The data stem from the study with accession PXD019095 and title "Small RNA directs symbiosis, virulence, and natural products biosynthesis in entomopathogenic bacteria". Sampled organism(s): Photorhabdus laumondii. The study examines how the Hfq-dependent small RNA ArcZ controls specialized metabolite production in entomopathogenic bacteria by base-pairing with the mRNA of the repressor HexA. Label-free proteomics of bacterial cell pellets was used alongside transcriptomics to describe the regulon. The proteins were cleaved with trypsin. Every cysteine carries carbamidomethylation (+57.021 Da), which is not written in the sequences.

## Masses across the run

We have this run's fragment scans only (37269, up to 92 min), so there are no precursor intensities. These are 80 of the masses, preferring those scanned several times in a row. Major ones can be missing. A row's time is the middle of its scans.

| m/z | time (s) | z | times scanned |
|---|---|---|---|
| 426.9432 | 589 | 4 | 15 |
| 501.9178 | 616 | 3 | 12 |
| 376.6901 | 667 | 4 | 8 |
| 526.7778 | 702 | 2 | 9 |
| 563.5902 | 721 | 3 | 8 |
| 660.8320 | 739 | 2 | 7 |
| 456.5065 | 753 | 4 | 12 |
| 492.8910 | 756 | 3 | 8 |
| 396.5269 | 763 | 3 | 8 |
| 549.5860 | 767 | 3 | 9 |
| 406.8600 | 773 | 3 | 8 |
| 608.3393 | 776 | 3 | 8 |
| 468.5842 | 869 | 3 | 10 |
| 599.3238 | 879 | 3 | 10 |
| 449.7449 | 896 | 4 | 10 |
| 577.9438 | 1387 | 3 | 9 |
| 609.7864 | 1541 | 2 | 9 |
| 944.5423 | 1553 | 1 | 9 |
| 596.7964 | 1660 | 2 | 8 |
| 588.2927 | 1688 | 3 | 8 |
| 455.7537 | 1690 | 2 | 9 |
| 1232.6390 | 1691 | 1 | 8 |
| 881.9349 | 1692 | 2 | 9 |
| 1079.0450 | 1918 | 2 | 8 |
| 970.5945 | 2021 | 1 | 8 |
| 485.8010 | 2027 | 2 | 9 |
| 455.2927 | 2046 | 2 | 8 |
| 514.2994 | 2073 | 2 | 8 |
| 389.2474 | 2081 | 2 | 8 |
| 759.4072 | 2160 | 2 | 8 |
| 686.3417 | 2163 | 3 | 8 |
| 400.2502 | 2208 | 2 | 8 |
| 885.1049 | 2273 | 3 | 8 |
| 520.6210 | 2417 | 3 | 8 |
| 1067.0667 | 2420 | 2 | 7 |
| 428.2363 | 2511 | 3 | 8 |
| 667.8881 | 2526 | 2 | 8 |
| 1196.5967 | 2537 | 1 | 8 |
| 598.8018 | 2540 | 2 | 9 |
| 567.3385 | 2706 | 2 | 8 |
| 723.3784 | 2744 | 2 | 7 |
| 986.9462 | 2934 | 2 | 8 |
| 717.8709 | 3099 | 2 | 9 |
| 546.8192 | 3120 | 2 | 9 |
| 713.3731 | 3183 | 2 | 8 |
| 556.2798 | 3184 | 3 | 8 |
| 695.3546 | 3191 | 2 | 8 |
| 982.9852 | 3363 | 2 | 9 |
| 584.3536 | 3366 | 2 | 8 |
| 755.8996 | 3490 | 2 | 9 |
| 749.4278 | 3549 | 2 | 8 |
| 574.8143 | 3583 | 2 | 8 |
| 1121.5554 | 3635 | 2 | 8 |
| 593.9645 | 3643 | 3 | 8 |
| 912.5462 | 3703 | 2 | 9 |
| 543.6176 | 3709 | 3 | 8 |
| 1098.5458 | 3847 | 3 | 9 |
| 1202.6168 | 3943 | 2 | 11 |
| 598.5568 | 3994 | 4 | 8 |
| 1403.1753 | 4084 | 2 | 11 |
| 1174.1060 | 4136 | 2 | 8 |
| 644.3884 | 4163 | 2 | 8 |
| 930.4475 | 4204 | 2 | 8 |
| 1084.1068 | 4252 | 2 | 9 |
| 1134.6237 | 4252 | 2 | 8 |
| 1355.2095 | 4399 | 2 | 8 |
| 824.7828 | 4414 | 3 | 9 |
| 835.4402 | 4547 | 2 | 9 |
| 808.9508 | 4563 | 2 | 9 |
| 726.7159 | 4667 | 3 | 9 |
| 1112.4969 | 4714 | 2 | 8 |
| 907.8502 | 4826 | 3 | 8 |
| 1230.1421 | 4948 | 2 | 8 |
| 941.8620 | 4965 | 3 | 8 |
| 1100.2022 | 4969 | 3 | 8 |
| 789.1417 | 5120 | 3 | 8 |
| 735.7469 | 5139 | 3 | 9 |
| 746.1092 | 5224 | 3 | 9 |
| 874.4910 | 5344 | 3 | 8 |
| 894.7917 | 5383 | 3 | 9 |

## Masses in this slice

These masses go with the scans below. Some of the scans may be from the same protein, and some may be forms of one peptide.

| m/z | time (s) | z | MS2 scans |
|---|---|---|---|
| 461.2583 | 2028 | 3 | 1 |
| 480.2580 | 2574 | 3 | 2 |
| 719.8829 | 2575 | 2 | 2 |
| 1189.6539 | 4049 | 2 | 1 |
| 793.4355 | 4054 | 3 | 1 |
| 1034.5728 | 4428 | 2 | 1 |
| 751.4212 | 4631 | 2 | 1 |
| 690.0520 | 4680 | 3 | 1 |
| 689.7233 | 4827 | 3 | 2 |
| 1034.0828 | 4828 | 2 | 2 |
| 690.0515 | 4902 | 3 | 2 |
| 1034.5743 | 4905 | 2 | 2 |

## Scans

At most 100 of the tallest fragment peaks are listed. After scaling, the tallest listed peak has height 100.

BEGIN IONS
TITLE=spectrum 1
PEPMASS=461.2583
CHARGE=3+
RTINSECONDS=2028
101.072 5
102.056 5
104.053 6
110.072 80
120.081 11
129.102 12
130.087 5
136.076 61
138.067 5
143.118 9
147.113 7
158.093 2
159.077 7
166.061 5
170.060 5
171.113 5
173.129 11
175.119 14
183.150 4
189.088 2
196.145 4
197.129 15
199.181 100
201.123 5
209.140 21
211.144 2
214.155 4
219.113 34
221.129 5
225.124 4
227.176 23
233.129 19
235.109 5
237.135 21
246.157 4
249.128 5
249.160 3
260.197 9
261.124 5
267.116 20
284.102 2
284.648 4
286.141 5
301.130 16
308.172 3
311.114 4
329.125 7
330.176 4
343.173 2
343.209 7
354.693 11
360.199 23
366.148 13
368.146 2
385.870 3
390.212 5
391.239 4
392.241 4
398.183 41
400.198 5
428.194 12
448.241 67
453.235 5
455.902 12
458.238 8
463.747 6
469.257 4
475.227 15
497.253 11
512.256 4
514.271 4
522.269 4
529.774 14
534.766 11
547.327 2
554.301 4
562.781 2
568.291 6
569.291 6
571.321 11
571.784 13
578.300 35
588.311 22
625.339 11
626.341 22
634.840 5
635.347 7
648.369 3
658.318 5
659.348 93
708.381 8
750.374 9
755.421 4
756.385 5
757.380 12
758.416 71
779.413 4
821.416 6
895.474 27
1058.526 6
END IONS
Fragment annotation: imm H 110.072 | imm Y 136.076 | internal VA-CO 143.118 | y_1-NH3 158.093 | internal VA 171.113 | y_1 175.119 | internal LP-CO 183.150 | a_2 199.181 | internal HV-CO 209.140 | internal LP 211.144 | b_2 227.176 | internal PY-CO 233.129 | internal HV 237.135 | y_2 246.157 | internal PY 261.124 | internal YH 301.130 | internal HVA 308.172 | y_6++ 330.176 | y_3-NH3 343.173 | y_3 360.199 | y_10+++ 385.870 | internal PYH 398.183 | internal YHV 400.198 | y_8++ 448.241 | y_4 475.227 | internal PYHV 497.253 | y_9++ 529.774 | internal PYHVA 568.291 | y_10-H2O++ 569.291 | y_10++ 578.300 | y_5 588.311 | y_11++ 634.840 | y_11++ iso1 635.347 | y_6 659.348 | y_7 758.416 | y_8 895.474
Suggested sequence: ILPYHVALDNAR - secure, 99%
Protein: Adenylosuccinate synthetase 2 (purA2, Q7MAX9)

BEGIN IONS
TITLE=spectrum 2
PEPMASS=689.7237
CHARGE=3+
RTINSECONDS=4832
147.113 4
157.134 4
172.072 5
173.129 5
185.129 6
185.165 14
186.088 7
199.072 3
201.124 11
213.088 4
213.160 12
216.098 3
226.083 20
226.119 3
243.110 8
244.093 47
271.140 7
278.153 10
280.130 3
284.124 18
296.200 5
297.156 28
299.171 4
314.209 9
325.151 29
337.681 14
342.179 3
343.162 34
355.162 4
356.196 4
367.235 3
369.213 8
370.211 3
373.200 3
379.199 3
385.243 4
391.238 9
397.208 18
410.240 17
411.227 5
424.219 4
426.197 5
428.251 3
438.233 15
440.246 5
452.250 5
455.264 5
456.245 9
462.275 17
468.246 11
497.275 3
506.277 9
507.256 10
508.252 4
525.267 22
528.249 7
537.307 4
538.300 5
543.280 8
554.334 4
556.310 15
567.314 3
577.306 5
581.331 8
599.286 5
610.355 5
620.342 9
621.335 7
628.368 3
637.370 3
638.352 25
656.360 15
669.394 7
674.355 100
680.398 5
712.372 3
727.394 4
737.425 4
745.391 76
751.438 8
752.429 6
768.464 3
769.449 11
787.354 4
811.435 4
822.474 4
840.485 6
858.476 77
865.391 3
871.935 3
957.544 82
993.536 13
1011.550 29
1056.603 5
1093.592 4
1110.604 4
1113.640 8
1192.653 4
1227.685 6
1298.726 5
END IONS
Fragment annotation: y_1 147.113 | internal IA-CO 157.134 | internal NG 172.072 | internal IS-CO 173.129 | internal IA 185.129 | internal VI-CO 185.165 | internal AN 186.088 | internal IS 201.124 | internal PD 213.088 | internal VI 213.160 | a_2 216.098 | b_2-H2O 226.083 | internal ANG 243.110 | b_2 244.093 | internal NGV 271.140 | y_2 278.153 | internal APD 284.124 | internal ISI-H2O 296.200 | internal IAN 299.171 | internal ISI 314.209 | b_3-H2O 325.151 | y_6++ 337.681 | internal ANGV 342.179 | b_3 343.162 | internal APDA 355.162 | internal IANG 356.196 | internal NGVV 370.211 | y_7++ 373.200 | internal SIIA 385.243 | y_3 391.238 | internal LAPD 397.208 | a_4 428.251 | b_4-H2O 438.233 | b_4 456.245 | y_4 462.275 | b_5-H2O 525.267 | internal PDALM 528.249 | b_5 543.280 | y_5 577.306 | a_6 628.368 | b_6-H2O 638.352 | b_6 656.360 | y_6 674.355 | y_7 745.391 | b_7-H2O 751.438 | b_7-H2O iso1 752.429 | b_7 769.449 | b_8-H2O 822.474 | b_8 840.485 | y_8 858.476 | y_9 957.544 | b_10-H2O 993.536 | b_10 1011.550 | b_11-NH3 1093.592 | y_11 1113.640 | b_12-NH3 1192.653 | y_12 1227.685 | y_13 1298.726
Suggested sequence: ENVISIIANGVVLAPDALMK - secure, 99%
Protein: Adenylosuccinate synthetase 2 (purA2, Q7MAX9)

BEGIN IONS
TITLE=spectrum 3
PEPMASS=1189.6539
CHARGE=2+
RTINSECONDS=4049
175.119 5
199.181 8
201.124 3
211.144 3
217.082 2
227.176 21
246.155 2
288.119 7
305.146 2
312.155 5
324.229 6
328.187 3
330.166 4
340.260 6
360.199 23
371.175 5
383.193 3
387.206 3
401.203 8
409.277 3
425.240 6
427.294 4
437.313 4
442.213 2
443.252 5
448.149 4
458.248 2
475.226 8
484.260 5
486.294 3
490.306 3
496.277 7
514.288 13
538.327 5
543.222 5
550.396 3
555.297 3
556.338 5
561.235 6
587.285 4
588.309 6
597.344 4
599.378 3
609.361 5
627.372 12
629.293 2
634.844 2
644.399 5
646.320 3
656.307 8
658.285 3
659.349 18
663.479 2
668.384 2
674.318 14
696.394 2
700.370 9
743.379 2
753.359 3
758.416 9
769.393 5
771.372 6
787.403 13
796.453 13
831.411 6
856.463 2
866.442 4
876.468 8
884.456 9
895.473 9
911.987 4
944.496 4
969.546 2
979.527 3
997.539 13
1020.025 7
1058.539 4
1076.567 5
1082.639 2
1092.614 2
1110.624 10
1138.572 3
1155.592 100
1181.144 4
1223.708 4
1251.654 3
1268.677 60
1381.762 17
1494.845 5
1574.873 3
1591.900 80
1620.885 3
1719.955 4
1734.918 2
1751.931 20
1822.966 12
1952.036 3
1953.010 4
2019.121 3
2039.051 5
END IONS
Compared with scan 1, this peptide measures about 996.54 Da heavier. Recurring here: scan 1's y_2, y_3, y_4, y_5, y_6, y_7, y_8 and y_11++. Shifted by that mass, divided by the ion's charge: scan 1's y_10++ to 1076.567 (y_19++ here).
Fragment annotation: y_1 175.119 | a_2 199.181 | internal IS 201.124 | internal PL 211.144 | internal SE 217.082 | b_2 227.176 | y_2 246.155 | internal SEA 288.119 | internal ISE-H2O 312.155 | internal PLI 324.229 | internal ISE 330.166 | b_3 340.260 | y_3 360.199 | internal CPL 371.175 | internal ISEA 401.203 | b_4-H2O 409.277 | b_4 427.294 | internal PLIL 437.313 | internal ACPL 442.213 | internal LISE 443.252 | internal SEAC 448.149 | y_4 475.226 | internal CPLI 484.260 | b_5-H2O 538.327 | b_5 556.338 | y_5 588.309 | a_6 599.378 | b_6-H2O 609.361 | b_6 627.372 | y_11++ 634.844 | y_6 659.349 | y_7 758.416 | b_7-H2O 769.393 | b_7 787.403 | y_14++ 796.453 | a_8 856.463 | b_8-H2O 866.442 | y_15++ 876.468 | b_8 884.456 | y_8 895.473 | y_16++ 911.987 | a_9 969.546 | b_9-H2O 979.527 | b_9 997.539 | y_18++ 1020.025 | y_9 1058.539 | y_19++ 1076.567 | a_10 1082.639 | b_10-H2O 1092.614 | b_10 1110.624 | y_10-NH3 1138.572 | y_10 1155.592 | prec-NH3++ 1181.144 | b_11 1223.708 | y_11-NH3 1251.654 | y_11 1268.677 | y_12 1381.762 | y_13 1494.845 | y_14-NH3 1574.873 | y_14 1591.900 | b_14 1620.885 | b_15 1719.955 | y_15 1751.931 | y_16 1822.966 | y_18 2039.051
Suggested sequence: LLISEACPLILPYHVALDNAR - secure, 99%
Protein: Adenylosuccinate synthetase 2 (purA2, Q7MAX9)

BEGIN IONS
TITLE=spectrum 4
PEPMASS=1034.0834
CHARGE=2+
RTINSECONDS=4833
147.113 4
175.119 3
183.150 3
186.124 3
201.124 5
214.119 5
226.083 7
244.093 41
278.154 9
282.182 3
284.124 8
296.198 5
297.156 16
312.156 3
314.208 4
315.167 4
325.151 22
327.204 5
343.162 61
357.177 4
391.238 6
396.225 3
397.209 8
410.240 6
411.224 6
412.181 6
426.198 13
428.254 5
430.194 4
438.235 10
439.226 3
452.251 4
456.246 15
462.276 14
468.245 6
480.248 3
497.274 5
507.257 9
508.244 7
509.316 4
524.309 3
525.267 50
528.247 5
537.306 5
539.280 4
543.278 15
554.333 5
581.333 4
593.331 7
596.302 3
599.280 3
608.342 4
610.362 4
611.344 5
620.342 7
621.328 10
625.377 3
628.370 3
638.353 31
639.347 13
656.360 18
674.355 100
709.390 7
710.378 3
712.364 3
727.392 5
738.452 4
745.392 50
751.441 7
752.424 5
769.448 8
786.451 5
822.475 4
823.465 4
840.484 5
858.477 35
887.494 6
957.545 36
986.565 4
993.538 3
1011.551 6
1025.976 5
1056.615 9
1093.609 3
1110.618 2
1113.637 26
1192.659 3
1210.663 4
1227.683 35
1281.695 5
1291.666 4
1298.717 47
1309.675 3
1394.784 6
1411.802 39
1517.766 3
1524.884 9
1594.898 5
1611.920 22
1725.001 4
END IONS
Same neutral mass as scan 2, in a different charge state and at about the same time. Shared peaks include that scan's y_4, y_6, y_7, y_8, y_9, y_11, y_12 and y_13.
Fragment annotation: y_1 147.113 | internal NV-CO 186.124 | internal IS 201.124 | internal NV 214.119 | b_2-H2O 226.083 | b_2 244.093 | y_2 278.154 | internal LAP 282.182 | internal APD 284.124 | internal ISI-H2O 296.198 | internal ISI 314.208 | a_3 315.167 | b_3-H2O 325.151 | internal NVI 327.204 | b_3 343.162 | y_3 391.238 | internal LAPD 397.209 | a_4 428.254 | b_4-H2O 438.235 | b_4 456.246 | y_4 462.276 | b_5-H2O 525.267 | internal PDALM 528.247 | b_5 543.278 | a_6 628.370 | b_6-H2O 638.353 | b_6-H2O iso1 639.347 | b_6 656.360 | y_6 674.355 | y_7 745.392 | b_7-H2O 751.441 | b_7-NH3 752.424 | b_7 769.448 | b_8-H2O 822.475 | b_8-NH3 823.465 | b_8 840.484 | y_8 858.477 | y_9 957.545 | b_10-H2O 993.538 | b_10 1011.551 | y_10 1056.615 | b_11 1110.618 | y_11 1113.637 | b_12-NH3 1192.659 | y_12-NH3 1210.663 | y_12 1227.683 | y_13-NH3 1281.695 | y_13 1298.717 | y_14-NH3 1394.784 | y_14 1411.802 | y_15 1524.884 | y_16-NH3 1594.898 | y_16 1611.920 | y_17 1725.001
Suggested sequence: ENVISIIANGVVLAPDALMK - secure, 99%
Protein: Adenylosuccinate synthetase 2 (purA2, Q7MAX9)

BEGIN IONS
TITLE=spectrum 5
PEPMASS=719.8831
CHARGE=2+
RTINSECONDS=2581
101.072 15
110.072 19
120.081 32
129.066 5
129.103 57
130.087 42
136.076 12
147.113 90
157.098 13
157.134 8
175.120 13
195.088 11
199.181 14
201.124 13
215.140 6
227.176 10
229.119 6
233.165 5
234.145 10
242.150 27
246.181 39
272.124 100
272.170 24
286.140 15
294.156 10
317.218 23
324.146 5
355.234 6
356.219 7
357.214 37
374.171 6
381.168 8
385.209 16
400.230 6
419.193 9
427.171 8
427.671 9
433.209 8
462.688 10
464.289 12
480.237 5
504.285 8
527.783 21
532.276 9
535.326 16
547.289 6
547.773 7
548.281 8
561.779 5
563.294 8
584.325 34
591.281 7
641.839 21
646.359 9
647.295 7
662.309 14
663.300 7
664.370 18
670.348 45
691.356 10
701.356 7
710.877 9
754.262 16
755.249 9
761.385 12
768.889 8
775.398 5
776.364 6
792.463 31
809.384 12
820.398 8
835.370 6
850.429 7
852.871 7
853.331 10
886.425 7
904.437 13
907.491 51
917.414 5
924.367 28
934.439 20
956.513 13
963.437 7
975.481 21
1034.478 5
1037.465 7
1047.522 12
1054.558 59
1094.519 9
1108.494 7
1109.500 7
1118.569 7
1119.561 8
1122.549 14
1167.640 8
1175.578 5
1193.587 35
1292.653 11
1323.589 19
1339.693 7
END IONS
Fragment annotation: imm F 120.081 | a_2 129.103 | y_1-NH3 130.087 | y_1 147.113 | b_2 157.098 | internal DL-CO 201.124 | internal DL 229.119 | y_2 246.181 | b_3 272.124 | internal GDL 286.140 | y_3 317.218 | a_4 357.214 | b_4 385.209 | internal EAFA 419.193 | internal GDLF 433.209 | y_4 464.289 | a_5 504.285 | y_9++ 527.783 | b_5 532.276 | y_5 535.326 | b_10++ 561.779 | y_10++ 584.325 | y_11++ 641.839 | y_6-H2O 646.359 | y_6 664.370 | y_12++ 670.348 | prec-H2O++ 710.877 | b_7 775.398 | y_7 792.463 | b_8-H2O 886.425 | b_8 904.437 | y_8 907.491 | b_9 975.481 | y_9 1054.558 | b_10 1122.549 | y_10 1167.640 | b_11-H2O 1175.578 | b_11 1193.587 | b_12 1292.653 | y_12 1339.693
Suggested sequence: VGDLFDKEAFAVK - secure, 99%
Protein: Adenylosuccinate synthetase 2 (purA2, Q7MAX9)
Probably mixed in: GAIIVGHWPTEGYHFEESK, charge 3, m/z 719.68; its peaks: b_2 129.066 | y_2 234.145 | b_3 242.150 | b_4 355.234 | y_6 776.364 | y_11 1323.589

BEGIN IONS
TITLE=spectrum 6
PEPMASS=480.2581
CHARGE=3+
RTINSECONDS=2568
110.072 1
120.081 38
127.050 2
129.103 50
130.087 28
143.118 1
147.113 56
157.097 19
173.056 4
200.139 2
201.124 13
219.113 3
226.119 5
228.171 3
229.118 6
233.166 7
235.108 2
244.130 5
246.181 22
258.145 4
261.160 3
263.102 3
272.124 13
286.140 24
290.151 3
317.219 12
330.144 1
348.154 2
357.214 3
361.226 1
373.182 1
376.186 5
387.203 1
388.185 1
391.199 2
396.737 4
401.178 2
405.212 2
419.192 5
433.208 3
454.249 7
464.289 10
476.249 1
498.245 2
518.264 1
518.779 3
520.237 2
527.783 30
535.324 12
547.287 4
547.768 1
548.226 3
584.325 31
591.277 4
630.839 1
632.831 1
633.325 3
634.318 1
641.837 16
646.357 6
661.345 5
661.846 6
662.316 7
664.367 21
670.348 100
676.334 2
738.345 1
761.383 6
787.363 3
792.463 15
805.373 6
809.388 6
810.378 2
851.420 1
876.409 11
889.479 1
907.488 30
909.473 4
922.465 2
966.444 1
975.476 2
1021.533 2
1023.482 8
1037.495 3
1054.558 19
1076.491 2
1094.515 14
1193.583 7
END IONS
Same neutral mass as scan 5, in a different charge state and at about the same time. Shared peaks include scan 5's y_6, y_7, y_8, y_9, y_9++, y_10++, y_11++ and y_12++.
Fragment annotation: imm F 120.081 | a_2 129.103 | y_1-NH3 130.087 | y_1 147.113 | b_2 157.097 | internal GD 173.056 | internal DL-CO 201.124 | internal AF 219.113 | y_2-H2O 228.171 | internal DL 229.118 | internal LF-CO 233.166 | internal FD-CO 235.108 | a_3 244.130 | y_2 246.181 | internal KE 258.145 | internal LF 261.160 | internal FD 263.102 | b_3 272.124 | internal GDL 286.140 | internal AFA 290.151 | y_3 317.219 | internal EAF-H2O 330.144 | internal EAF 348.154 | internal DLF 376.186 | internal FDK 391.199 | y_7++ 396.737 | internal EAFA 419.192 | internal GDLF 433.208 | y_8++ 454.249 | y_4 464.289 | internal KEAF 476.249 | y_9-H2O++ 518.779 | internal FDKE 520.237 | y_9++ 527.783 | y_5 535.324 | y_10++ 584.325 | y_11-H2O++ 632.831 | y_11-NH3++ 633.325 | y_11++ 641.837 | y_6-H2O 646.357 | y_12-H2O++ 661.345 | y_12-H2O++ iso1 661.846 | y_6 664.367 | y_12++ 670.348 | y_7 792.463 | y_8-H2O 889.479 | y_8 907.488 | b_9 975.476 | y_9 1054.558 | b_11 1193.583
Suggested sequence: VGDLFDKEAFAVK - secure, 99%
Protein: Adenylosuccinate synthetase 2 (purA2, Q7MAX9)

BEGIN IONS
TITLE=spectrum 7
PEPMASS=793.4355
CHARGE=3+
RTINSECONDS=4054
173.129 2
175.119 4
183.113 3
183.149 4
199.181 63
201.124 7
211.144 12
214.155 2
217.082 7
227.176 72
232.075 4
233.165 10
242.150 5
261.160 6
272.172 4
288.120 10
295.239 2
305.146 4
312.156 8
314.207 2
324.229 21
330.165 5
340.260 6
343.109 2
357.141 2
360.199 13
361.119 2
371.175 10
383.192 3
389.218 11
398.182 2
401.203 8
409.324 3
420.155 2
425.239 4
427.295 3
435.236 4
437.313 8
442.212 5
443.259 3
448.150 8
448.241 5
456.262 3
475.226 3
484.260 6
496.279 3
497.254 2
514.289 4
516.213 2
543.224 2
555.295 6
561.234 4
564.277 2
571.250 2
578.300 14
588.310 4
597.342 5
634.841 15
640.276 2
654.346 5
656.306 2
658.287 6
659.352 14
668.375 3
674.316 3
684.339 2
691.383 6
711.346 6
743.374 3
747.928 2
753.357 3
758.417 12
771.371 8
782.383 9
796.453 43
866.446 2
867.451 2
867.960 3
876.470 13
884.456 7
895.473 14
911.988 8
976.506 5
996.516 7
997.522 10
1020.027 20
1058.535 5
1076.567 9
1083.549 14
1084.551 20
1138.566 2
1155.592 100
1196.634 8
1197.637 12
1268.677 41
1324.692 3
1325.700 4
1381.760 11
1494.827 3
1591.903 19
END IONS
The same neutral mass as scan 3, at another charge and at about the same time. The peaks in common include that scan's y_11++, y_12, y_14, y_14++, y_15++, y_16++, y_18++ and y_19++.
Fragment annotation: internal IS-CO 173.129 | y_1 175.119 | internal IS-H2O 183.113 | internal PL-CO 183.149 | a_2 199.181 | internal IS 201.124 | internal PL 211.144 | internal SE 217.082 | b_2 227.176 | internal AC 232.075 | internal SEA 288.120 | internal ISE-H2O 312.156 | internal LIS 314.207 | internal PLI 324.229 | internal ISE 330.165 | b_3 340.260 | internal EAC-H2O 343.109 | y_3 360.199 | internal EAC 361.119 | internal CPL 371.175 | internal PYH 398.182 | internal ISEA 401.203 | b_4 427.295 | internal PLIL 437.313 | internal ACPL 442.212 | internal SEAC 448.150 | y_8++ 448.241 | y_4 475.226 | internal CPLI 484.260 | internal PYHV 497.254 | y_10++ 578.300 | y_5 588.310 | y_11++ 634.841 | y_6 659.352 | y_12++ 691.383 | y_13++ 747.928 | y_7 758.417 | y_14++ 796.453 | b_8-H2O 866.446 | b_8-H2O iso1 867.451 | y_15-NH3++ 867.960 | y_15++ 876.470 | b_8 884.456 | y_8 895.473 | y_16++ 911.988 | y_17++ 976.506 | y_18++ 1020.027 | y_9 1058.535 | y_19++ 1076.567 | y_10-NH3 1138.566 | y_10 1155.592 | y_11 1268.677 | y_12 1381.760 | y_14 1591.903
Suggested sequence: LLISEACPLILPYHVALDNAR - secure, 99%
Protein: Adenylosuccinate synthetase 2 (purA2, Q7MAX9)
Probably mixed in: FLQLSTLAFEYPR, charge 2, m/z 792.93; its peaks: b_2 261.160 | y_2 272.172 | b_3 389.218 | y_3 435.236 | y_4 564.277 | y_5 711.346 | y_6 782.383 | y_8 996.516 | y_9 1083.549 | y_10 1196.634 | y_11 1324.692

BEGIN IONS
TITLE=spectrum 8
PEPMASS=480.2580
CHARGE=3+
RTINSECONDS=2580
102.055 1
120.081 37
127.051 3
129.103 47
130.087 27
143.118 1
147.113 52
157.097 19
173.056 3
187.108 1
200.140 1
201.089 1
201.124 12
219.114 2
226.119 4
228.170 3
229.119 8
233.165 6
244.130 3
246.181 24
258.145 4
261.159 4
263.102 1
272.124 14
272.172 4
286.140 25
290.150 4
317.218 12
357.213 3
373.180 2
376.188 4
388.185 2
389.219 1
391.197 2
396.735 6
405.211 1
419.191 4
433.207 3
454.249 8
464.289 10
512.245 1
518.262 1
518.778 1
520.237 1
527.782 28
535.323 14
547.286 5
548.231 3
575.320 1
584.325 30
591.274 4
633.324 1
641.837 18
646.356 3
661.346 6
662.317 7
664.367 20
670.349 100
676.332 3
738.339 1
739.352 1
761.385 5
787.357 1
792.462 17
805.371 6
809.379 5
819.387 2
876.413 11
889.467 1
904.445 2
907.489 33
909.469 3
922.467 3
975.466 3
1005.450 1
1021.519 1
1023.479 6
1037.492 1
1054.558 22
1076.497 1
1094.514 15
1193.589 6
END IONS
The same precursor as scan 6 and at about the same time. The peaks in common include that scan's y_7++, y_8, y_8++, y_9, y_9++, y_10++, y_11++ and y_12++.
Fragment annotation: imm E 102.055 | imm F 120.081 | a_2 129.103 | y_1-NH3 130.087 | y_1 147.113 | b_2 157.097 | internal GD 173.056 | internal EA 201.089 | internal DL-CO 201.124 | internal AF 219.114 | y_2-H2O 228.170 | internal DL 229.119 | internal LF-CO 233.165 | a_3 244.130 | y_2 246.181 | internal KE 258.145 | internal LF 261.159 | internal FD 263.102 | b_3 272.124 | internal GDL 286.140 | internal AFA 290.150 | y_3 317.218 | internal DLF 376.188 | internal AFAV 389.219 | internal FDK 391.197 | y_7++ 396.735 | internal EAFA 419.191 | internal GDLF 433.207 | y_8++ 454.249 | y_4 464.289 | y_9-H2O++ 518.778 | internal FDKE 520.237 | y_9++ 527.782 | y_5 535.323 | y_10-H2O++ 575.320 | y_10++ 584.325 | y_11-NH3++ 633.324 | y_11++ 641.837 | y_6-H2O 646.356 | y_12-H2O++ 661.346 | y_6 664.367 | y_12++ 670.349 | y_7 792.462 | b_8 904.445 | y_8 907.489 | y_9 1054.558 | b_11 1193.589
Suggested sequence: VGDLFDKEAFAVK - secure, 99%
Protein: Adenylosuccinate synthetase 2 (purA2, Q7MAX9)

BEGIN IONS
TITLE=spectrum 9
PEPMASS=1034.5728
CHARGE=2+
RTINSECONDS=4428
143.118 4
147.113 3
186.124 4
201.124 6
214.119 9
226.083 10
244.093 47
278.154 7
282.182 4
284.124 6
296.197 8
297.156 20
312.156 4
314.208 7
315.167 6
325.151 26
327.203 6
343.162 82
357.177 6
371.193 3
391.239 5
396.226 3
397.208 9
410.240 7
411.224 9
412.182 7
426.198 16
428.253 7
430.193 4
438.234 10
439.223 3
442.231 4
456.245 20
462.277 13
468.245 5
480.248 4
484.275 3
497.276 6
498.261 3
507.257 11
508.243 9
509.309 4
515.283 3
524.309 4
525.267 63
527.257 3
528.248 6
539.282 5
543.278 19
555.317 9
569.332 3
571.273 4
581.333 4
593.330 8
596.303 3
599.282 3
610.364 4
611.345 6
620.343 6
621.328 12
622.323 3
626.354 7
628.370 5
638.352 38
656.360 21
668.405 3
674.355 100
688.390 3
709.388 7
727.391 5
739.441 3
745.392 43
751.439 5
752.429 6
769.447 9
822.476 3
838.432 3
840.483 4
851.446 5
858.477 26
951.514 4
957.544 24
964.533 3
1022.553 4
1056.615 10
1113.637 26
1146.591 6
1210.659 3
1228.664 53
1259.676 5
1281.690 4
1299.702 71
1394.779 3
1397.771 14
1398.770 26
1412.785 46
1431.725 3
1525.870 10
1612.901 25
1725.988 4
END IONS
Compared with scan 4, this peptide measures about 0.98 Da heavier. Shared peaks include scan 4's y_3, y_4, y_6, y_7, y_8, y_9, y_10 and y_11. Moved by the same mass: that scan's y_12 to 1228.664, y_13 to 1299.702, y_14 to 1412.785, y_15 to 1525.870, y_16 to 1612.901.
Fragment annotation: y_1 147.113 | internal NV-CO 186.124 | internal IS 201.124 | internal NV 214.119 | b_2-H2O 226.083 | b_2 244.093 | y_2 278.154 | internal LAP 282.182 | internal APD 284.124 | internal ISI-H2O 296.197 | internal ISI 314.208 | a_3 315.167 | b_3-H2O 325.151 | internal NVI 327.203 | b_3 343.162 | internal IAN(+0.98)G 357.177 | internal N(+0.98)GVV 371.193 | y_3 391.239 | internal LAPD 397.208 | a_4 428.253 | b_4-H2O 438.234 | b_4-NH3 439.223 | b_4 456.245 | y_4 462.277 | a_5 515.283 | b_5-H2O 525.267 | internal PDALM 528.248 | b_5 543.278 | a_6 628.370 | b_6-H2O 638.352 | b_6 656.360 | y_6 674.355 | y_7 745.392 | b_7-H2O 751.439 | b_7 769.447 | b_8-H2O 822.476 | b_8 840.483 | y_8 858.477 | y_9 957.544 | y_10 1056.615 | y_11 1113.637 | b_12 1210.659 | y_12 1228.664 | y_13-H2O 1281.690 | y_13 1299.702 | b_14 1394.779 | y_14 1412.785 | y_15 1525.870 | y_16 1612.901 | y_17 1725.988
Suggested sequence: ENVISIIAN(+0.98)GVVLAPDALMK - secure, 99%
Protein: Adenylosuccinate synthetase 2 (purA2, Q7MAX9)

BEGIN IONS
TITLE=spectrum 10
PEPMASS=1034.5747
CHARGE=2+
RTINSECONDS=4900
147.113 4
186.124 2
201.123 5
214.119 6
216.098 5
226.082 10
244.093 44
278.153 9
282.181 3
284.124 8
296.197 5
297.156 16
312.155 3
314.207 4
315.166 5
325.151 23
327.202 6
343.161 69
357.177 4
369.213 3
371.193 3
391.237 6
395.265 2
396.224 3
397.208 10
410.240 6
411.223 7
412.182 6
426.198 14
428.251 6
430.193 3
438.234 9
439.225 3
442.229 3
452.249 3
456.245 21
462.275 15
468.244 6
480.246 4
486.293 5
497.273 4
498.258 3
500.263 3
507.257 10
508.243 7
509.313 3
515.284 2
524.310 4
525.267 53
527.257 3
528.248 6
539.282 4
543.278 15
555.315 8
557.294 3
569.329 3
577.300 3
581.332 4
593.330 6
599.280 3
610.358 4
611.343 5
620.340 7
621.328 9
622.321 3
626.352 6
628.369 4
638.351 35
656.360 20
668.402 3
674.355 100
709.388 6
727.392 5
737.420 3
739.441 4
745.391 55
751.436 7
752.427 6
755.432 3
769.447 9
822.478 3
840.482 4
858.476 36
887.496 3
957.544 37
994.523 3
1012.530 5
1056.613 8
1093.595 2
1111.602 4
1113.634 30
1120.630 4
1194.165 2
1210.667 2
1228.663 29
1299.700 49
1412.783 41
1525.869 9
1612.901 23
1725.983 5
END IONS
The same precursor as scan 9, but 8 min later. Recurring here: scan 9's y_10, y_11, y_12, y_13, y_14, y_15, y_16 and y_17.
Fragment annotation: y_1 147.113 | internal NV-CO 186.124 | internal IS 201.123 | internal NV 214.119 | a_2 216.098 | b_2-H2O 226.082 | b_2 244.093 | y_2 278.153 | internal LAP 282.181 | internal APD 284.124 | internal ISI-H2O 296.197 | internal ISI 314.207 | a_3 315.166 | b_3-H2O 325.151 | internal NVI 327.202 | b_3 343.161 | internal IAN(+0.98)G 357.177 | internal N(+0.98)GVV 371.193 | y_3 391.237 | internal LAPD 397.208 | a_4 428.251 | b_4-H2O 438.234 | b_4 456.245 | y_4 462.275 | a_5 515.284 | b_5-H2O 525.267 | internal PDALM 528.248 | b_5 543.278 | y_5 577.300 | a_6 628.369 | b_6-H2O 638.351 | b_6 656.360 | y_6 674.355 | y_7 745.391 | b_7-H2O 751.436 | b_7-NH3 752.427 | b_7 769.447 | b_8-H2O 822.478 | b_8 840.482 | y_8 858.476 | y_9 957.544 | b_10-H2O 994.523 | b_10 1012.530 | y_10 1056.613 | b_11-H2O 1093.595 | b_11 1111.602 | y_11 1113.634 | b_12 1210.667 | y_12 1228.663 | y_13 1299.700 | y_14 1412.783 | y_15 1525.869 | y_16 1612.901 | y_17 1725.983
Suggested sequence: ENVISIIAN(+0.98)GVVLAPDALMK - secure, 99%
Protein: Adenylosuccinate synthetase 2 (purA2, Q7MAX9)

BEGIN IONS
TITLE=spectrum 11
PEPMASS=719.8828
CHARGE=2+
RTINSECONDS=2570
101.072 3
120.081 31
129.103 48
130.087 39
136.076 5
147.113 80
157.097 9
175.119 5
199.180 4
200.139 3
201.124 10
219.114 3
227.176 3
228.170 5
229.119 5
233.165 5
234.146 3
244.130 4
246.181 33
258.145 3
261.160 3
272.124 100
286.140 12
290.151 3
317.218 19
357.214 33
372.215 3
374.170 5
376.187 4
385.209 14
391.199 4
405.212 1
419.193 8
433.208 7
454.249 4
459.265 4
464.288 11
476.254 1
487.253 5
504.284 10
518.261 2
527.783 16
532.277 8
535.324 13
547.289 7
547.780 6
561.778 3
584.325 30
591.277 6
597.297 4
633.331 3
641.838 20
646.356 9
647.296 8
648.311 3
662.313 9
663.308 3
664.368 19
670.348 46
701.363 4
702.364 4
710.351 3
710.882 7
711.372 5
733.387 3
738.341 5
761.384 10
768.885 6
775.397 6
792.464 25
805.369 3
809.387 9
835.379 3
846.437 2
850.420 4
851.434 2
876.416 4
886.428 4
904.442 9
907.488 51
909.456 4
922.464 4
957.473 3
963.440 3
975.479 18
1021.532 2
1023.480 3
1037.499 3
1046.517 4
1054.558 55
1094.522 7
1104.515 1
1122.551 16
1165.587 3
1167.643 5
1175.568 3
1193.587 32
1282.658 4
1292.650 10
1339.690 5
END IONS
The same precursor as scan 5 and at about the same time. The peaks in common include scan 5's y_8, y_9, y_9++, y_10, y_10++, y_11++, y_12 and y_12++.
Fragment annotation: imm F 120.081 | a_2 129.103 | y_1-NH3 130.087 | y_1 147.113 | b_2 157.097 | internal DL-CO 201.124 | internal AF 219.114 | y_2-H2O 228.170 | internal DL 229.119 | internal LF-CO 233.165 | a_3 244.130 | y_2 246.181 | internal KE 258.145 | internal LF 261.160 | b_3 272.124 | internal GDL 286.140 | internal AFA 290.151 | y_3 317.218 | a_4 357.214 | internal DLF 376.187 | b_4 385.209 | internal FDK 391.199 | internal EAFA 419.193 | internal GDLF 433.208 | y_8++ 454.249 | y_4 464.288 | internal KEAF 476.254 | a_5 504.284 | y_9++ 527.783 | b_5 532.277 | y_5 535.324 | b_10++ 561.778 | y_10++ 584.325 | b_11++ 597.297 | y_11++ 641.838 | y_6-H2O 646.356 | y_6 664.368 | y_12++ 670.348 | prec-H2O++ 710.882 | prec-NH3++ 711.372 | b_7 775.397 | y_7 792.464 | b_8-H2O 886.428 | b_8 904.442 | y_8 907.488 | b_9-H2O 957.473 | b_9 975.479 | y_9 1054.558 | b_10 1122.551 | a_11 1165.587 | y_10 1167.643 | b_11-H2O 1175.568 | b_11 1193.587 | y_11 1282.658 | b_12 1292.650 | y_12 1339.690
Suggested sequence: VGDLFDKEAFAVK - secure, 99%
Protein: Adenylosuccinate synthetase 2 (purA2, Q7MAX9)

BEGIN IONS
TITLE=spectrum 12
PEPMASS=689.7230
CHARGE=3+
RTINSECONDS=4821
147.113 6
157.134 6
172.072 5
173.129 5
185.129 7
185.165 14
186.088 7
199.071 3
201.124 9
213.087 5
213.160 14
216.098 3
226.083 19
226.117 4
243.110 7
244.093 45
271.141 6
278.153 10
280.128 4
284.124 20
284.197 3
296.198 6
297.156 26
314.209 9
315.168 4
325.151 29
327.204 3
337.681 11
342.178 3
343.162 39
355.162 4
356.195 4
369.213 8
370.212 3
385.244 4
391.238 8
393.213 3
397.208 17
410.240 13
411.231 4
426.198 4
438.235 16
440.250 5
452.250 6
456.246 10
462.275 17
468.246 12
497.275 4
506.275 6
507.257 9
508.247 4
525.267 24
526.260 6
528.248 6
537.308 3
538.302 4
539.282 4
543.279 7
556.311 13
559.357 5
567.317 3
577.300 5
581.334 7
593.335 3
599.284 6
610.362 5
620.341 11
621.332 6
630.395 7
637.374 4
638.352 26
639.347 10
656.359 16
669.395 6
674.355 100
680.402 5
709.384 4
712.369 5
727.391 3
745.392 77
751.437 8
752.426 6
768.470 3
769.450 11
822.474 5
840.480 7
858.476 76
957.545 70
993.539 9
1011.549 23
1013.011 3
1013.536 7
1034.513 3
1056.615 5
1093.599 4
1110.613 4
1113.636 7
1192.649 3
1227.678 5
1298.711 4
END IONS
Same precursor as scan 2 and at about the same time. Recurring here: scan 2's y_6, y_6++, y_7, y_8, y_9, y_11, y_12 and y_13.
Fragment annotation: y_1 147.113 | internal IA-CO 157.134 | internal NG 172.072 | internal IS-CO 173.129 | internal IA 185.129 | internal VI-CO 185.165 | internal AN 186.088 | internal IS 201.124 | internal PD 213.087 | internal VI 213.160 | a_2 216.098 | b_2-H2O 226.083 | internal ANG 243.110 | b_2 244.093 | internal NGV 271.141 | y_2 278.153 | internal APD 284.124 | internal VLA 284.197 | internal ISI-H2O 296.198 | internal ISI 314.209 | a_3 315.168 | b_3-H2O 325.151 | internal NVI 327.204 | y_6++ 337.681 | internal ANGV 342.178 | b_3 343.162 | internal APDA 355.162 | internal IANG 356.195 | internal NGVV 370.212 | internal SIIA 385.244 | y_3 391.238 | internal LAPD 397.208 | b_4-H2O 438.235 | b_4 456.246 | y_4 462.275 | b_5-H2O 525.267 | internal PDALM 528.248 | b_5 543.279 | y_5 577.300 | b_6-H2O 638.352 | b_6-H2O iso1 639.347 | b_6 656.359 | y_6 674.355 | y_7 745.392 | b_7-H2O 751.437 | b_7-NH3 752.426 | b_7 769.450 | b_8-H2O 822.474 | b_8 840.480 | y_8 858.476 | y_9 957.545 | b_10-H2O 993.539 | b_10 1011.549 | y_10 1056.615 | b_11-NH3 1093.599 | b_11 1110.613 | y_11 1113.636 | b_12-NH3 1192.649 | y_12 1227.678 | y_13 1298.711
Suggested sequence: ENVISIIANGVVLAPDALMK - secure, 99%
Protein: Adenylosuccinate synthetase 2 (purA2, Q7MAX9)

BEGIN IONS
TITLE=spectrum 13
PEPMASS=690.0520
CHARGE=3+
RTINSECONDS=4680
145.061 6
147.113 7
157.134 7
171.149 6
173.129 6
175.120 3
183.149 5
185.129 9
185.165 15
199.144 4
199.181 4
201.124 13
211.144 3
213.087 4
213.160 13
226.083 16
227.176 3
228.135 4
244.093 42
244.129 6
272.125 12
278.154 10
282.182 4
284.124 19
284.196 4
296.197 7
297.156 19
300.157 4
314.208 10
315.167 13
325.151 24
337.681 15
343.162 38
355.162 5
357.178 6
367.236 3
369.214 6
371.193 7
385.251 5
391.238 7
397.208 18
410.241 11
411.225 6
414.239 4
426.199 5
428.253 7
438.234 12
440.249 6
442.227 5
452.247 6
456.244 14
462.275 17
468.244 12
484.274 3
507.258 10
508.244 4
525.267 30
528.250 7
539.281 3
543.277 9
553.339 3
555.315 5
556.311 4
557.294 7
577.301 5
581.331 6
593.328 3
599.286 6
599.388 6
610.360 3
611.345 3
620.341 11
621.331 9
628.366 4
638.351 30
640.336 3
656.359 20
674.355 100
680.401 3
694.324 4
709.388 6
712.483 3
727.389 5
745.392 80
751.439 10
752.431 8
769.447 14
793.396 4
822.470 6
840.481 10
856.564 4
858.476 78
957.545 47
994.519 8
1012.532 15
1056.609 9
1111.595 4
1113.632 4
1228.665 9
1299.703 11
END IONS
Same neutral mass as scan 10, at another charge, but 4 min earlier. Recurring here: scan 10's y_6, y_7, y_8, y_9, y_10, y_11, y_12 and y_13.
Fragment annotation: y_1 147.113 | internal IA-CO 157.134 | internal VV-CO 171.149 | internal IS-CO 173.129 | internal IA 185.129 | internal VI-CO 185.165 | internal VV 199.144 | internal II-CO 199.181 | internal IS 201.124 | internal PD 213.087 | internal VI 213.160 | b_2-H2O 226.083 | internal II 227.176 | b_2 244.093 | internal N(+0.98)GV 272.125 | y_2 278.154 | internal LAP 282.182 | internal APD 284.124 | internal VLA 284.196 | internal ISI-H2O 296.197 | internal IAN(+0.98) 300.157 | internal ISI 314.208 | a_3 315.167 | b_3-H2O 325.151 | y_6++ 337.681 | b_3 343.162 | internal APDA 355.162 | internal IAN(+0.98)G 357.178 | internal N(+0.98)GVV 371.193 | internal SIIA 385.251 | y_3 391.238 | internal LAPD 397.208 | internal NVIS 414.239 | a_4 428.253 | b_4-H2O 438.234 | b_4 456.244 | y_4 462.275 | b_5-H2O 525.267 | internal PDALM 528.250 | b_5 543.277 | y_5 577.301 | a_6 628.366 | b_6-H2O 638.351 | b_6 656.359 | y_6 674.355 | y_7-H2O 727.389 | y_7 745.392 | b_7-H2O 751.439 | b_7-H2O iso1 752.431 | b_7 769.447 | b_8-H2O 822.470 | b_8 840.481 | y_8 858.476 | y_9 957.545 | b_10-H2O 994.519 | b_10 1012.532 | y_10 1056.609 | b_11 1111.595 | y_11 1113.632 | y_12 1228.665 | y_13 1299.703
Suggested sequence: ENVISIIAN(+0.98)GVVLAPDALMK - secure, 99%
Protein: Adenylosuccinate synthetase 2 (purA2, Q7MAX9)

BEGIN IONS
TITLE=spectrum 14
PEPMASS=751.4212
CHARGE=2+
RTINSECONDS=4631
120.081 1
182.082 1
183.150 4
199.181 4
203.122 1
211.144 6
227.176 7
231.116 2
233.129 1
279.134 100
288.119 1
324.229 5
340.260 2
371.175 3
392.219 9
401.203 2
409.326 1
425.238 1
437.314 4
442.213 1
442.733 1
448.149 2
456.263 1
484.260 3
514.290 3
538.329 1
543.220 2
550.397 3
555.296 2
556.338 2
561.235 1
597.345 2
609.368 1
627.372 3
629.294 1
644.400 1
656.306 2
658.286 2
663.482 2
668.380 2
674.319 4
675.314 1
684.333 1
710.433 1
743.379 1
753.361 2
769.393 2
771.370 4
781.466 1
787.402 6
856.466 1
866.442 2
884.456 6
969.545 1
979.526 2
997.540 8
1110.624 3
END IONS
Against scan 7, this peptide measures about 876.46 Da lighter. The peaks in common include that scan's b_2, b_3 and b_8. Moved by the same mass: that scan's y_9 to 182.082 (y_1 here), y_10 to 279.134 (y_2 here), y_11 to 392.219 (y_3 here).
Fragment annotation: y_1 182.082 | internal PL-CO 183.150 | a_2 199.181 | internal PL 211.144 | b_2 227.176 | y_2 279.134 | internal SEA 288.119 | internal PLI 324.229 | b_3 340.260 | internal CPL 371.175 | y_3 392.219 | internal ISEA 401.203 | internal PLIL 437.314 | internal ACPL 442.213 | internal SEAC 448.149 | internal CPLI 484.260 | b_5-H2O 538.329 | b_5 556.338 | b_6 627.372 | b_7-H2O 769.393 | b_7 787.402 | a_8 856.466 | b_8-H2O 866.442 | b_8 884.456 | a_9 969.545 | b_9-H2O 979.526 | b_9 997.540 | b_10 1110.624
Suggested sequence: LLISEACPLILPY - secure, 99%
Protein: Adenylosuccinate synthetase 2 (purA2, Q7MAX9)

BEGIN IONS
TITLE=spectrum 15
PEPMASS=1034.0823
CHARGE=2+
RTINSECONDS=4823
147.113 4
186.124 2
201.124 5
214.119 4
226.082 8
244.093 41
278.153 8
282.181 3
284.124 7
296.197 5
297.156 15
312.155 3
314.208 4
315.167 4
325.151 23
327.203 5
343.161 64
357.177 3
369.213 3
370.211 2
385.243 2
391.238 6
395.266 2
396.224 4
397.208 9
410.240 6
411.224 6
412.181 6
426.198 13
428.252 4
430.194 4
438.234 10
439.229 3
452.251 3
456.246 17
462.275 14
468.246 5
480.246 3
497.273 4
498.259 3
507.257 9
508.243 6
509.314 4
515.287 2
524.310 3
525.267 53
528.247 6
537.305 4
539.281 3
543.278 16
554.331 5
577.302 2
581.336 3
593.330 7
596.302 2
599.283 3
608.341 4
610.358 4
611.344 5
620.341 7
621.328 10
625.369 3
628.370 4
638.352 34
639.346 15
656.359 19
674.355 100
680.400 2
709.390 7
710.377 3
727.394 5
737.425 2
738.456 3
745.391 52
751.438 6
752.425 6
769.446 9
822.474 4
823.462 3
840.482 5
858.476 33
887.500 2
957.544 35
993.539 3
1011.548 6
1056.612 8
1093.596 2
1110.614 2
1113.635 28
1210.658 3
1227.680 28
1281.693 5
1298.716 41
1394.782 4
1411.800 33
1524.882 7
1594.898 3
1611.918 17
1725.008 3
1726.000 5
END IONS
Same neutral mass as scan 2, at another charge and at about the same time. Shared peaks include that scan's y_5, y_6, y_7, y_8, y_9, y_11, y_12 and y_13.
Fragment annotation: y_1 147.113 | internal NV-CO 186.124 | internal IS 201.124 | internal NV 214.119 | b_2-H2O 226.082 | b_2 244.093 | y_2 278.153 | internal LAP 282.181 | internal APD 284.124 | internal ISI-H2O 296.197 | internal ISI 314.208 | a_3 315.167 | b_3-H2O 325.151 | internal NVI 327.203 | b_3 343.161 | internal NGVV 370.211 | internal SIIA 385.243 | y_3 391.238 | internal LAPD 397.208 | a_4 428.252 | b_4-H2O 438.234 | b_4 456.246 | y_4 462.275 | a_5 515.287 | b_5-H2O 525.267 | internal PDALM 528.247 | b_5 543.278 | y_5 577.302 | a_6 628.370 | b_6-H2O 638.352 | b_6-H2O iso1 639.346 | b_6 656.359 | y_6 674.355 | y_7 745.391 | b_7-H2O 751.438 | b_7-NH3 752.425 | b_7 769.446 | b_8-H2O 822.474 | b_8-NH3 823.462 | b_8 840.482 | y_8 858.476 | y_9 957.544 | b_10-H2O 993.539 | b_10 1011.548 | y_10 1056.612 | b_11-NH3 1093.596 | b_11 1110.614 | y_11 1113.635 | y_12-NH3 1210.658 | y_12 1227.680 | y_13-NH3 1281.693 | y_13 1298.716 | y_14-NH3 1394.782 | y_14 1411.800 | y_15 1524.882 | y_16-NH3 1594.898 | y_16 1611.918 | y_17 1725.008 | y_17 iso1 1726.000
Suggested sequence: ENVISIIANGVVLAPDALMK - secure, 99%
Protein: Adenylosuccinate synthetase 2 (purA2, Q7MAX9)

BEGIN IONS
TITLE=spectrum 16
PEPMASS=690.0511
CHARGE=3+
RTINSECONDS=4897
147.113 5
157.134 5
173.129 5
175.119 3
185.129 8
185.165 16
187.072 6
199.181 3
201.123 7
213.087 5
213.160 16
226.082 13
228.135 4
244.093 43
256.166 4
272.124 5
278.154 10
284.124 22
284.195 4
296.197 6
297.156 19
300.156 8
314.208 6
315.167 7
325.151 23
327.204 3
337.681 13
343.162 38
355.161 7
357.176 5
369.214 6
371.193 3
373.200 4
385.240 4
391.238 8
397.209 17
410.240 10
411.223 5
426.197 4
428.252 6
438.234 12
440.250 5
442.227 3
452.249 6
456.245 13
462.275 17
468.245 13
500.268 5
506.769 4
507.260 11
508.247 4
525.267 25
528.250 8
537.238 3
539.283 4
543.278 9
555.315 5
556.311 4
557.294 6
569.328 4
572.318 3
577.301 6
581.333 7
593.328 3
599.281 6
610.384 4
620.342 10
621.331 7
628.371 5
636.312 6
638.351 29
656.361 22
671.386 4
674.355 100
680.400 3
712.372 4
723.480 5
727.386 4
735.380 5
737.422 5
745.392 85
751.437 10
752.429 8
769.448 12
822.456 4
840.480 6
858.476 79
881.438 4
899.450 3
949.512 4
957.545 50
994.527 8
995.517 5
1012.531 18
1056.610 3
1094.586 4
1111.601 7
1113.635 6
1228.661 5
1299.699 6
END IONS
The same neutral mass as scan 9, in a different charge state, but 8 min later. Shared peaks include that scan's y_6, y_7, y_8, y_9, y_10, y_11, y_12 and y_13.
Fragment annotation: y_1 147.113 | internal IA-CO 157.134 | internal IS-CO 173.129 | internal IA 185.129 | internal VI-CO 185.165 | internal AN(+0.98) 187.072 | internal IS 201.123 | internal PD 213.087 | internal VI 213.160 | b_2-H2O 226.082 | b_2 244.093 | internal GVV 256.166 | internal N(+0.98)GV 272.124 | y_2 278.154 | internal APD 284.124 | internal VLA 284.195 | internal ISI-H2O 296.197 | internal IAN(+0.98) 300.156 | internal ISI 314.208 | a_3 315.167 | b_3-H2O 325.151 | internal NVI 327.204 | y_6++ 337.681 | b_3 343.162 | internal APDA 355.161 | internal IAN(+0.98)G 357.176 | internal N(+0.98)GVV 371.193 | y_7++ 373.200 | internal SIIA 385.240 | y_3 391.238 | internal LAPD 397.209 | a_4 428.252 | b_4-H2O 438.234 | b_4 456.245 | y_4 462.275 | b_5-H2O 525.267 | internal PDALM 528.250 | b_5 543.278 | y_5 577.301 | a_6 628.371 | b_6-H2O 638.351 | b_6 656.361 | y_6 674.355 | y_7-H2O 727.386 | y_7 745.392 | b_7-H2O 751.437 | b_7-H2O iso1 752.429 | b_7 769.448 | b_8 840.480 | y_8 858.476 | y_9 957.545 | b_10-H2O 994.527 | b_10-H2O iso1 995.517 | b_10 1012.531 | y_10 1056.610 | b_11 1111.601 | y_11 1113.635 | y_12 1228.661 | y_13 1299.699
Suggested sequence: ENVISIIAN(+0.98)GVVLAPDALMK - secure, 98%
Protein: Adenylosuccinate synthetase 2 (purA2, Q7MAX9)

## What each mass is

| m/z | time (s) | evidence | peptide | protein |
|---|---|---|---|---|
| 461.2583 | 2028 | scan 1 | ILPYHVALDNAR | purA2 |
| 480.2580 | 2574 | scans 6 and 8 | VGDLFDKEAFAVK | purA2 |
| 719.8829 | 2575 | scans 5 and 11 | VGDLFDKEAFAVK | purA2 |
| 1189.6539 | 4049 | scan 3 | LLISEACPLILPYHVALDNAR | purA2 |
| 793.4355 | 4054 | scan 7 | LLISEACPLILPYHVALDNAR | purA2 |
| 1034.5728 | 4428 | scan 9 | ENVISIIAN(+0.98)GVVLAPDALMK | purA2 |
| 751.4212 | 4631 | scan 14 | LLISEACPLILPY | purA2 |
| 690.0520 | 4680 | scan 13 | ENVISIIAN(+0.98)GVVLAPDALMK | purA2 |
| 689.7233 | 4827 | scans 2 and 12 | ENVISIIANGVVLAPDALMK | purA2 |
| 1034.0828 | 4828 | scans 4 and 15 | ENVISIIANGVVLAPDALMK | purA2 |
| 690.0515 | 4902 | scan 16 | ENVISIIAN(+0.98)GVVLAPDALMK | purA2 |
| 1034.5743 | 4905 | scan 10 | ENVISIIAN(+0.98)GVVLAPDALMK | purA2 |

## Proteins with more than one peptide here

- Scans 1, 2, 3, 4, 5, 6, 7, 8, 9, 10, 11, 12, 13, 14, 15 and 16: 5 peptides of Adenylosuccinate synthetase 2 (purA2, Q7MAX9). These scans cover residues 63-82, 98-118 and 149-161 of its 432 residues.